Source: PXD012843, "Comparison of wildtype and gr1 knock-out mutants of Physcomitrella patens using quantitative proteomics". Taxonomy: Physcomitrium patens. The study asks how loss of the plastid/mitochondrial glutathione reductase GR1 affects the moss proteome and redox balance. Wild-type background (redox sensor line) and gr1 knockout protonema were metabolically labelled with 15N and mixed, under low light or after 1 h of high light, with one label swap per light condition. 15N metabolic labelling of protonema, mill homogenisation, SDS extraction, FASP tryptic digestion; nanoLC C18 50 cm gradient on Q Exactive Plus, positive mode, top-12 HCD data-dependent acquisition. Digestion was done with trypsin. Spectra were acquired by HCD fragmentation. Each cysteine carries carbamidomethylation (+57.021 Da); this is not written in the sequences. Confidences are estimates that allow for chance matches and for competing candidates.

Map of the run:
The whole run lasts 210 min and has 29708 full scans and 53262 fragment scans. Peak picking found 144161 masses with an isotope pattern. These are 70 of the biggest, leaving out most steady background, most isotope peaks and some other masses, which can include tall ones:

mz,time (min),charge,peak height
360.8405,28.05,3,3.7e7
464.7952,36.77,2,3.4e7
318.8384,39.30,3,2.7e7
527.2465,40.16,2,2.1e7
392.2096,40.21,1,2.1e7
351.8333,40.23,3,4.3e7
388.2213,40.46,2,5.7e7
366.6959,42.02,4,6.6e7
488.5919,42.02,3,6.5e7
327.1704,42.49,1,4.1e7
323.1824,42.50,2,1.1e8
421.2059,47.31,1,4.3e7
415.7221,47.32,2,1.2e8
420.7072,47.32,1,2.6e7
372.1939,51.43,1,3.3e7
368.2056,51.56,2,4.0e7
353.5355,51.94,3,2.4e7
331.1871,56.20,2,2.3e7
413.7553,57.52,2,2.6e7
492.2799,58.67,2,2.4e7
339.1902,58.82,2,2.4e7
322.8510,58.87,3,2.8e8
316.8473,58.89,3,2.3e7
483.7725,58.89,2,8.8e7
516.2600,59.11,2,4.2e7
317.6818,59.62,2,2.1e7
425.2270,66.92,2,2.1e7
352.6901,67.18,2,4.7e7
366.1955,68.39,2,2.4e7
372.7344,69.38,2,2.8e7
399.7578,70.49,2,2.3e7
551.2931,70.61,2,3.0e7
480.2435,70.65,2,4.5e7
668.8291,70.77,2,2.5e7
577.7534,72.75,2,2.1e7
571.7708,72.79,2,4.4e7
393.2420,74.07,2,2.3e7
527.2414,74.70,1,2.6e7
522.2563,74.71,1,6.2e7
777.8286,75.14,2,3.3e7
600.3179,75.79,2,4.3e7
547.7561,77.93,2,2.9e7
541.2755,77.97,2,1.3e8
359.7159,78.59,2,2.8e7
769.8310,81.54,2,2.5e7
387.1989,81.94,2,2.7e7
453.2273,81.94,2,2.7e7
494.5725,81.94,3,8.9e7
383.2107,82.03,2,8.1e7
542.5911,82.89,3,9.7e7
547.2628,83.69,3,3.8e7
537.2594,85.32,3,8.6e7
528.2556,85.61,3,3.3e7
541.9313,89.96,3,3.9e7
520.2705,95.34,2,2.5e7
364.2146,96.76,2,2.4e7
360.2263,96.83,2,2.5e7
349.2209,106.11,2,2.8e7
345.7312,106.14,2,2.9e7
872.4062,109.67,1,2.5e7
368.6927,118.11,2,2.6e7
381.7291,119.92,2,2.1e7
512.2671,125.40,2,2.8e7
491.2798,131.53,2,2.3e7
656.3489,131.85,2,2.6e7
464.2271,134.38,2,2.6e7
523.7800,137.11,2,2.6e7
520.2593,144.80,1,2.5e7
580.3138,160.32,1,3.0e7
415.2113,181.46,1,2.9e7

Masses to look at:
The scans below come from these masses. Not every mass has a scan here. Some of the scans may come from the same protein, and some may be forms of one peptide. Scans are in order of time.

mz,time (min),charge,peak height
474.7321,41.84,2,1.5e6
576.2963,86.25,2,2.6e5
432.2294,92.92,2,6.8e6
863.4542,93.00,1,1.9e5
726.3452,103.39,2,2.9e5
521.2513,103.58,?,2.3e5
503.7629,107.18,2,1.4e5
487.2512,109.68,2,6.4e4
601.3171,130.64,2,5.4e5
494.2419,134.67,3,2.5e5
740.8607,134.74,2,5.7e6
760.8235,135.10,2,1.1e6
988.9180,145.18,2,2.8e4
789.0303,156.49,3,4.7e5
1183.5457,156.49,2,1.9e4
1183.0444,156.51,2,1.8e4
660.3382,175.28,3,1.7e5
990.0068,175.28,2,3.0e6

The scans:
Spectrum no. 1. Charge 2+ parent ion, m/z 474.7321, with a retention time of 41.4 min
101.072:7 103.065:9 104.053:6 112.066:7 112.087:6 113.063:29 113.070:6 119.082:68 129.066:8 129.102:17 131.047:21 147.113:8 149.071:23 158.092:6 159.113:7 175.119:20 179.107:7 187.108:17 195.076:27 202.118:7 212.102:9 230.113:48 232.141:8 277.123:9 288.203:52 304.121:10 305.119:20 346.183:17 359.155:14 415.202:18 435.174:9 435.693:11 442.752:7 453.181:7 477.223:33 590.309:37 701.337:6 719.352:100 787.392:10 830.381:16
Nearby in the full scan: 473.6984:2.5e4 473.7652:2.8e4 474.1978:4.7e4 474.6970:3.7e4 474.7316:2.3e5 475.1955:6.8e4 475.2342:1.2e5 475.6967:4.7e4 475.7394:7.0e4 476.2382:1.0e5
Matches: {"TQELMNGR": 0.99}
From: Chlorophyll a-b binding protein, chloroplastic (LOC112282490, A0A2K1KKR9)
Ions assigned: 719.352: y6+; 230.113: b2+; 590.309: y5+; 477.223: y4+; 175.119: y1+; 415.202: y7-H2O++; 346.183: y3+; 830.381: y7-NH3+; 359.155: b3+; 212.102: b2-H2O+; 232.141: y2+; 101.072: imm(Q); 202.118: a2+; 112.087: imm(R-NH3); 701.337: y6-H2O+; 158.092: y1-NH3+; 104.053: imm(M)

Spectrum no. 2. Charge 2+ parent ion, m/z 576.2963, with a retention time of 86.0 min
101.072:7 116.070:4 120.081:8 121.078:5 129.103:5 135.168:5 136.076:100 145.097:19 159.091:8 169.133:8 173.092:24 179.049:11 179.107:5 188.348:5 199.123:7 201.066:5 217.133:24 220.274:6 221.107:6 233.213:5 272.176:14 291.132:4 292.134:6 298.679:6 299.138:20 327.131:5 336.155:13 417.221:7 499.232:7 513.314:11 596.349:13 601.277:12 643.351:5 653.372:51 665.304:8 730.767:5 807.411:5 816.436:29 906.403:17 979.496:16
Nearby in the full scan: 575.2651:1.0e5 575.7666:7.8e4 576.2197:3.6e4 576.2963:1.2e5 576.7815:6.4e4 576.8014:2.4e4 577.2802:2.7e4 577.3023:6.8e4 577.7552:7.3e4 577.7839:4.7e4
Matches: {"TAYYGPNRPL": 0.80}
From: a variant or close relative of Chlorophyll a-b binding protein, chloroplastic (LOC112282490, A0A2K1KKR9), if the peptide is right
Ions assigned: 136.076: imm(Y); 653.372: y6+; 816.436: y7+; 173.092: b2+; 299.138: internal-YY-CO; 145.097: a2+; 906.403: b8-NH3+; 979.496: y8+; 596.349: y5+; 336.155: b3+; 298.679: y5++; 327.131: internal-YY

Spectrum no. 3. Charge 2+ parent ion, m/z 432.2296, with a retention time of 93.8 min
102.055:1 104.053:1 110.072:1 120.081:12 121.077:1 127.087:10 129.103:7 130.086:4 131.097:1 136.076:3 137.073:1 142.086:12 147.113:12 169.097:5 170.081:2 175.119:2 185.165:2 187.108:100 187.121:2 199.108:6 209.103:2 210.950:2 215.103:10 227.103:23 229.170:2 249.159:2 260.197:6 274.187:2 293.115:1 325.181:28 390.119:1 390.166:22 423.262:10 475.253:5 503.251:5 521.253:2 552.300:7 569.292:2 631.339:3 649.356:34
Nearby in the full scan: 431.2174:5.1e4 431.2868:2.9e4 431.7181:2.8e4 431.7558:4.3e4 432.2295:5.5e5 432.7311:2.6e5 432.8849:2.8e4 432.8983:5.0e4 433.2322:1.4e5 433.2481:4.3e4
Matches: {"DVPEYLK": 0.99}
From: Chlorophyll a-b binding protein, chloroplastic (LOC112282490, A0A2K1KKR9)
Ions assigned: 187.108: a2+; 649.356: y5+; 325.181: y5++; 227.103: internal-PE; 390.166: internal-PEY; 147.113: y1+; 423.262: y3+; 215.103: b2+; 552.300: y4+; 129.103: y1-H2O+; 260.197: y2+; 199.108: internal-PE-CO; 503.251: internal-PEYL; 130.086: y1-NH3+; 631.339: y5-H2O+; 136.076: imm(Y); 102.055: imm(E); 293.115: internal-EY

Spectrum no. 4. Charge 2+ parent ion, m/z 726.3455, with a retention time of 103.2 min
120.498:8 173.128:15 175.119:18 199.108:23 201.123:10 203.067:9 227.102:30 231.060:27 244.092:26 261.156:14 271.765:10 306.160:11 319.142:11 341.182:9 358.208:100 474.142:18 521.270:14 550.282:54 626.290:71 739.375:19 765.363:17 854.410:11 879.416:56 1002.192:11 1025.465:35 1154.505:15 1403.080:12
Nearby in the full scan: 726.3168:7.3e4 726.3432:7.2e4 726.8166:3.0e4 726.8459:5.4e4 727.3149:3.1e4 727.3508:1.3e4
Matches: {"LSPEGNDAFYPGGK": 0.99}
From: a variant or close relative of Chlorophyll a-b binding protein, chloroplastic (LOC112282490, A0A2K1KKR9)
Ions assigned: 358.208: y4+; 626.290: y12++; 1025.465: y10+; 227.102: internal-PE; 199.108: internal-PE-CO; 739.375: y7+; 1154.505: y11+; 173.128: a2+; 261.156: y3+; 521.270: y5+; 201.123: b2+; 341.182: y4-NH3+

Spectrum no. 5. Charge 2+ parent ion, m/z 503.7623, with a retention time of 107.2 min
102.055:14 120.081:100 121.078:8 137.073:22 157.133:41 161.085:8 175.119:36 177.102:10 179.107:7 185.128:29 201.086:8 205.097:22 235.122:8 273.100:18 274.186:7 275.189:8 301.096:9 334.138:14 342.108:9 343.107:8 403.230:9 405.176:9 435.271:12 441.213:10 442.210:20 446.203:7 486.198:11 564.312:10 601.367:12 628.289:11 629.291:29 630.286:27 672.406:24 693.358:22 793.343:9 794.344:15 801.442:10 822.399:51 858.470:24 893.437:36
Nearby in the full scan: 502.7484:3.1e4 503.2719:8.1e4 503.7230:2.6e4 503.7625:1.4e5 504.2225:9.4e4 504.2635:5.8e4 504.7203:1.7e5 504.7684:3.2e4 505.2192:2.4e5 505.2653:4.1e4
Matches: {"LAEEEFLR": 0.99}
From: Uncharacterized protein (PHYPA_025235, A0A2K1IVJ2)
Ions assigned: 120.081: imm(F); 822.399: y6+; 157.133: a2+; 893.437: y7+; 175.119: y1+; 185.128: b2+; 693.358: y5+; 102.055: imm(E); 435.271: y3+; 564.312: y4+; 201.086: internal-AE

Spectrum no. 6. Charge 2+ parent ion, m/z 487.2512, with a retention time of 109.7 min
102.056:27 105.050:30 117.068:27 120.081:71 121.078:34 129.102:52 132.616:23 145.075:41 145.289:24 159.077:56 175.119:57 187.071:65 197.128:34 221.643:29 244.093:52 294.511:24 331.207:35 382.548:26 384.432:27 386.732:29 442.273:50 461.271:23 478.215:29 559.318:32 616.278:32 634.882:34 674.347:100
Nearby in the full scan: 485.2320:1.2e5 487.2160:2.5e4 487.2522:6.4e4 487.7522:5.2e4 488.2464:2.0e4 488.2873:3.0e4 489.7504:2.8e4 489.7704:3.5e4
Matches: {"DALDIDGVR": 0.90}
From: HMA domain-containing protein (LOC112277556, A9S8U9)
Ions assigned: 674.347: y6+; 187.071: b2+; 175.119: y1+; 159.077: a2+; 331.207: y3+; 559.318: y5+

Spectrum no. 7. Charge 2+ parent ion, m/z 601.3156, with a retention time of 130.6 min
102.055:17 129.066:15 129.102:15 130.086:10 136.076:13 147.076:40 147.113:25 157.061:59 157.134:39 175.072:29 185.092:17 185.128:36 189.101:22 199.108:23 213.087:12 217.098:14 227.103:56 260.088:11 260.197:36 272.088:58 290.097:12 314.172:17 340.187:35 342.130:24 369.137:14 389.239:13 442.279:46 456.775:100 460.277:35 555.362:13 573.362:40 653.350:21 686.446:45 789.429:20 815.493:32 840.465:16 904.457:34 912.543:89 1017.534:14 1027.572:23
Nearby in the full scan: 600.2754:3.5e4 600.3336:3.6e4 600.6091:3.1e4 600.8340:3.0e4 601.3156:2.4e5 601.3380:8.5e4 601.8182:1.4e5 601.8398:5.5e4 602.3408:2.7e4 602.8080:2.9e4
Matches: {"SSDPEILAELK": 0.90}
From: Chlorophyll a-b binding protein, chloroplastic (LOC112282490, A0A2K1KKR9)
Ions assigned: 456.775: y8++; 912.543: y8+; 157.061: b2-H2O+; 272.088: b3-H2O+; 227.103: internal-PE; 686.446: y6+; 147.076: a2+; 573.362: y5+; 157.134: internal-LA-CO; 260.197: y2+; 185.128: internal-LA; 340.187: internal-PEI; 460.277: y4+; 815.493: y7+; 175.072: b2+; 147.113: y1+; 342.130: internal-DPE; 199.108: internal-PE-CO; 1027.572: y9+; 653.350: internal-PEILAE; 102.055: imm(E); 314.172: internal-LAE; 185.092: internal-DP-CO; 129.102: y1-H2O+; 369.137: b4-H2O+; 389.239: y3+; 213.087: internal-DP; 290.097: b3+; 130.086: y1-NH3+

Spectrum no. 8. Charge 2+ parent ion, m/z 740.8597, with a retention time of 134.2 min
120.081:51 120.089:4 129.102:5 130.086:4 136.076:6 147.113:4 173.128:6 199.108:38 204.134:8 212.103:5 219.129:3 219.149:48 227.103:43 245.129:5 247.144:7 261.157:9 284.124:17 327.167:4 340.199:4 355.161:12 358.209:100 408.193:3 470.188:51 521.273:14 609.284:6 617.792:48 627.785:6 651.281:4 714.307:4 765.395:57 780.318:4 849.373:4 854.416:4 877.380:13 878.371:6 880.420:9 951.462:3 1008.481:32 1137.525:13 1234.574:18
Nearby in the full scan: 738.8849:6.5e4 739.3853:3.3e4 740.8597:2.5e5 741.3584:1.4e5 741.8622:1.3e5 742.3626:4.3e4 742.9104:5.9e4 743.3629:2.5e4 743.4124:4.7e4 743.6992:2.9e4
Matches: {"FVPEGADPFYPGGK": 0.99}
From: Chlorophyll a-b binding protein, chloroplastic (LOC112282490, A0A2K1KKR9)
Ions assigned: 358.209: y4+; 765.395: y7+; 120.081: imm(F); 470.188: internal-PEGAD; 617.792: y12++; 219.149: a2+; 227.103: internal-PE; 199.108: internal-PE-CO; 1008.481: y10+; 1234.574: y12+; 284.124: internal-PEG; 521.273: y5+; 1137.525: y11+; 355.161: internal-PEGA; 261.157: y3+; 880.420: y8+; 204.134: y2+; 247.144: b2+; 136.076: imm(Y); 609.284: y12-NH3++; 129.102: y1-H2O+; 245.129: internal-PF; 212.103: internal-PGG; 340.199: y4-H2O+; 130.086: y1-NH3+; 147.113: y1+; 408.193: internal-PFY; 951.462: y9+

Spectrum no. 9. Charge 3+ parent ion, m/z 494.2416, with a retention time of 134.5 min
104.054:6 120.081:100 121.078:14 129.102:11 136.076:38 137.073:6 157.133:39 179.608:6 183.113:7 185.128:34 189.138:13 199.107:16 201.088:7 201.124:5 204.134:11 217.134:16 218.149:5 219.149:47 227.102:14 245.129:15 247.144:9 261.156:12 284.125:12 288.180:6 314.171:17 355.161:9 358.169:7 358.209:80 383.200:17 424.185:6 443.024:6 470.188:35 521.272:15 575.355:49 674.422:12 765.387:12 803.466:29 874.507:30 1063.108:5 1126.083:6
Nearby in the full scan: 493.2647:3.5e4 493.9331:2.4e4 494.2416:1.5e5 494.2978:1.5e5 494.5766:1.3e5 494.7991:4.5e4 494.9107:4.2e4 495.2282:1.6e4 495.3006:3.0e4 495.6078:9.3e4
Same neutral mass as scan 8, at another charge and at about the same time. The peaks in common include scan 8's b2+, y2+, y3+, y4+, y5+ and y7+.
Matches: {"FVPEGADPFYPGGK": 0.90}
From: Chlorophyll a-b binding protein, chloroplastic (LOC112282490, A0A2K1KKR9)
Ions assigned: 120.081: imm(F); 358.209: y4+; 219.149: a2+; 136.076: imm(Y); 470.188: internal-PEGAD; 383.200: y7++; 199.107: internal-PE-CO; 217.134: internal-PF-CO; 245.129: internal-PF; 521.272: y5+; 227.102: internal-PE; 261.156: y3+; 765.387: y7+; 284.125: internal-PEG; 204.134: y2+; 129.102: y1-H2O+; 355.161: internal-PEGA; 247.144: b2+; 179.608: y4++

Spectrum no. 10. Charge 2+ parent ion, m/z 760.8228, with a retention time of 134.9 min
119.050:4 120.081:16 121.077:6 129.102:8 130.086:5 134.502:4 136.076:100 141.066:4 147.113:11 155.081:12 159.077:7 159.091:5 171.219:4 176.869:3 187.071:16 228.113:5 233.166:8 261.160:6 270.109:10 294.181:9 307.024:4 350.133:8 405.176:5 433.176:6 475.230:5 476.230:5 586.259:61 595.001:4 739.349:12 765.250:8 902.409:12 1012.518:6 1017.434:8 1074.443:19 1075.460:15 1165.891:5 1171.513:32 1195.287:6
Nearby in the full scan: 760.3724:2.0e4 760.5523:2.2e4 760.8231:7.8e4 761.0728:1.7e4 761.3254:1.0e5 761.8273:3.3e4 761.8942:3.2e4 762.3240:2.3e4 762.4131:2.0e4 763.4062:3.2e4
Matches: {"GEYPGDYGCDIFK": 0.99}
From: Chlorophyll a-b binding protein, chloroplastic (LOC112282490, A0A2K1KKR9)
Ions assigned: 136.076: imm(Y); 586.259: y10++; 1171.513: y10+; 187.071: b2+; 120.081: imm(F); 739.349: y6+; 155.081: internal-PG; 902.409: y7+; 147.113: y1+; 270.109: internal-PGD; 294.181: y2+; 1017.434: y8+; 350.133: b3+; 129.102: y1-H2O+; 233.166: internal-IF-CO; 159.077: a2+; 261.160: internal-IF; 130.086: y1-NH3+

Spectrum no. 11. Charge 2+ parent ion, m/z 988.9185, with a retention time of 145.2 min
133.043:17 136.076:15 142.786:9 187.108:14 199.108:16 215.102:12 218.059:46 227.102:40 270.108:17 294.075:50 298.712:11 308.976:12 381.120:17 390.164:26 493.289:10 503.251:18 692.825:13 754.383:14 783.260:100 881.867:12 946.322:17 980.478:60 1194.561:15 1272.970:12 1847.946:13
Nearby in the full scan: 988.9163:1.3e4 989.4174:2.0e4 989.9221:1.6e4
Matches: {"DVPEYLKGEYPGDYGCD": 0.85}
From: Chlorophyll a-b binding protein, chloroplastic (LOC112282490, A0A2K1KKR9)
Ions assigned: 783.260: y7+; 294.075: y2+; 218.059: internal-GC; 227.102: internal-PE; 390.164: internal-PEY; 503.251: internal-PEYL; 946.322: y8+; 133.043: imm(C(cam)); 381.120: internal-YGC; 270.108: internal-PGD; 199.108: internal-PE-CO; 136.076: imm(Y); 1194.561: b10+; 187.108: a2+; 881.867: y15++; 215.102: b2+

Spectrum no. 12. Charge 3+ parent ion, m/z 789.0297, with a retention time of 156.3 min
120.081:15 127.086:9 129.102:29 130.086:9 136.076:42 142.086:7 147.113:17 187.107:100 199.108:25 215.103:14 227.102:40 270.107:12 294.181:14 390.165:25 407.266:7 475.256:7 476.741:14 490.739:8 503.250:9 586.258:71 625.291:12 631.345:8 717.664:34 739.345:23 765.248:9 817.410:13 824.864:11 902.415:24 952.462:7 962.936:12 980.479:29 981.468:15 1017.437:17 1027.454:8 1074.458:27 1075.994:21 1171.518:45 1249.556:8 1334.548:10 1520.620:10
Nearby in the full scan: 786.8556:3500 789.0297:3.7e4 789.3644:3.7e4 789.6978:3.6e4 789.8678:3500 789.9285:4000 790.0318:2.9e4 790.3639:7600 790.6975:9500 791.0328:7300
Against scan 11, this peptide measures about 388.24 Da heavier. Recurring here: that scan's b2+. Moved by the same mass, divided by the ion's charge: that scan's y7+ to 1171.518 (y10+ here), y15++ to 1075.994 (y18++ here).
Matches: {"DVPEYLKGEYPGDYGCDIFK": 0.99}
From: Chlorophyll a-b binding protein, chloroplastic (LOC112282490, A0A2K1KKR9)
Ions assigned: 187.107: a2+; 586.258: y10++; 1171.518: y10+; 136.076: imm(Y); 227.102: internal-PE; 717.664: y18+++; 129.102: y1-H2O+; 1074.458: y9+; 199.108: internal-PE-CO; 390.165: internal-PEY; 902.415: y7+; 739.345: y6+; 1075.994: y18++; 1017.437: y8+; 147.113: y1+; 120.081: imm(F); 215.103: b2+; 294.181: y2+; 962.936: y16++; 270.107: internal-PGD; 824.864: y14++; 1520.620: y13+; 130.086: y1-NH3+; 503.250: internal-PEYL; 1027.454: y17++; 631.345: internal-PEYLK; 407.266: y3+

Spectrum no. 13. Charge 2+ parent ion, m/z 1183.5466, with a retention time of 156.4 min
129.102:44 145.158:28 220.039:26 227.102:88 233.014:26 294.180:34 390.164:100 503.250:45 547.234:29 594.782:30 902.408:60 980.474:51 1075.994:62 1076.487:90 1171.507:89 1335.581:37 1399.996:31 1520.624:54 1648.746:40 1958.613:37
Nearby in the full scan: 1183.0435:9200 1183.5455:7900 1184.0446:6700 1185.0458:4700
Matches: {"DVPEYLKGEYPGDYGCDIFK picked at isotope +1": 0.90}
From: Chlorophyll a-b binding protein, chloroplastic (LOC112282490, A0A2K1KKR9)
Ions assigned: 390.164: internal-PEY; 1076.487: y18++ 13C; 1171.507: y10+; 1075.994: y18++; 902.408: y7+; 1520.624: y13+; 503.250: internal-PEYL; 129.102: y1-H2O+; 1648.746: y14+; 294.180: y2+

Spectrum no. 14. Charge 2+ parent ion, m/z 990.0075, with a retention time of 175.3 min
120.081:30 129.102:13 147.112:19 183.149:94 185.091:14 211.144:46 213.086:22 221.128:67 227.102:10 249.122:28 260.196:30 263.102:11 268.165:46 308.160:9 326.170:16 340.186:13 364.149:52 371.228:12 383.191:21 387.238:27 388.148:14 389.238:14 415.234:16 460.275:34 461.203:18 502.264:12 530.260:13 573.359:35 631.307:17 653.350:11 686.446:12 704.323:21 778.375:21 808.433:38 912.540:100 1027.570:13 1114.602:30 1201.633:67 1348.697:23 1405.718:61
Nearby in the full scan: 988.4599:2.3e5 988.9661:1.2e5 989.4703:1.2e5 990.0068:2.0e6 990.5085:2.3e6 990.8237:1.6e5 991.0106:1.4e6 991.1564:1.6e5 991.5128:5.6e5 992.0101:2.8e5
Against scan 7, this peptide measures about 777.38 Da heavier. Shared peaks include scan 7's y1+, y2+, y3+, y4+, y5+, y6+, y8+ and y9+.
Matches: {"TFDPLGFSSDPEILAELK": 0.99}
From: Chlorophyll a-b binding protein, chloroplastic (LOC112282490, A0A2K1KKR9)
Ions assigned: 912.540: y8+; 183.149: internal-PL-CO; 221.128: a2+; 1201.633: y11+; 1405.718: y13+; 364.149: b3+; 268.165: internal-PLG; 211.144: internal-PL; 808.433: y15++; 573.359: y5+; 460.275: y4+; 120.081: imm(F); 1114.602: y10+; 260.196: y2+; 249.122: b2+; 1348.697: y12+; 213.086: internal-DP; 778.375: b7+; 383.191: internal-DPLG; 147.112: y1+; 461.203: b4+; 631.307: b6+; 415.234: internal-PLGF; 326.170: internal-DPL; 389.238: y3+; 185.091: internal-DP-CO; 129.102: y1-H2O+; 1027.570: y9+; 340.186: internal-PEI; 371.228: y3-H2O+; 502.264: internal-PLGFS; 686.446: y6+; 653.350: internal-PEILAE; 263.102: internal-FD; 227.102: internal-PE

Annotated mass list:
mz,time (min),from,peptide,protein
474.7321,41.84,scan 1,TQELMNGR,"Chlorophyll a-b binding protein, chloroplastic (A0A2K1KKR9)"
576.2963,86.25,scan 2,TAYYGPNRPL (uncertain),"a variant or close relative of Chlorophyll a-b binding protein, chloroplastic (A0A2K1KKR9), if the peptide is right"
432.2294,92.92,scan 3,DVPEYLK,"Chlorophyll a-b binding protein, chloroplastic (A0A2K1KKR9)"
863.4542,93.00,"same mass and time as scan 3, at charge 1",DVPEYLK,"Chlorophyll a-b binding protein, chloroplastic (A0A2K1KKR9)"
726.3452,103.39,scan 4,LSPEGNDAFYPGGK,"a variant or close relative of Chlorophyll a-b binding protein, chloroplastic (A0A2K1KKR9)"
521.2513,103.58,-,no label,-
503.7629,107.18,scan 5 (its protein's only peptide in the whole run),LAEEEFLR,Uncharacterized protein (A0A2K1IVJ2) (rests on one peptide)
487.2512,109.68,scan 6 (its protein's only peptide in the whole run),DALDIDGVR,HMA domain-containing protein (A9S8U9) (rests on one peptide)
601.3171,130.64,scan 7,SSDPEILAELK,"Chlorophyll a-b binding protein, chloroplastic (A0A2K1KKR9)"
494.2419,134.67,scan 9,FVPEGADPFYPGGK,"Chlorophyll a-b binding protein, chloroplastic (A0A2K1KKR9)"
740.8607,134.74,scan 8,FVPEGADPFYPGGK,"Chlorophyll a-b binding protein, chloroplastic (A0A2K1KKR9)"
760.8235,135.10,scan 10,GEYPGDYGCDIFK,"Chlorophyll a-b binding protein, chloroplastic (A0A2K1KKR9)"
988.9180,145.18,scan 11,DVPEYLKGEYPGDYGCD,"Chlorophyll a-b binding protein, chloroplastic (A0A2K1KKR9)"
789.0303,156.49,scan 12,DVPEYLKGEYPGDYGCDIFK,"Chlorophyll a-b binding protein, chloroplastic (A0A2K1KKR9)"
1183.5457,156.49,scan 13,DVPEYLKGEYPGDYGCDIFK picked at isotope +1,"Chlorophyll a-b binding protein, chloroplastic (A0A2K1KKR9)"
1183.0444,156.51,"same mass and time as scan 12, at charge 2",DVPEYLKGEYPGDYGCDIFK,"Chlorophyll a-b binding protein, chloroplastic (A0A2K1KKR9)"
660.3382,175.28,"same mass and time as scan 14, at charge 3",TFDPLGFSSDPEILAELK,"Chlorophyll a-b binding protein, chloroplastic (A0A2K1KKR9)"
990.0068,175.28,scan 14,TFDPLGFSSDPEILAELK,"Chlorophyll a-b binding protein, chloroplastic (A0A2K1KKR9)"

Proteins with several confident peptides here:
- Scans 1, 3, 4, 7, 8, 9, 10, 11, 12, 13 and 14: 9 peptides of Chlorophyll a-b binding protein, chloroplastic (LOC112282490, A0A2K1KKR9) or of its close relatives. Scan 2 may belong here too.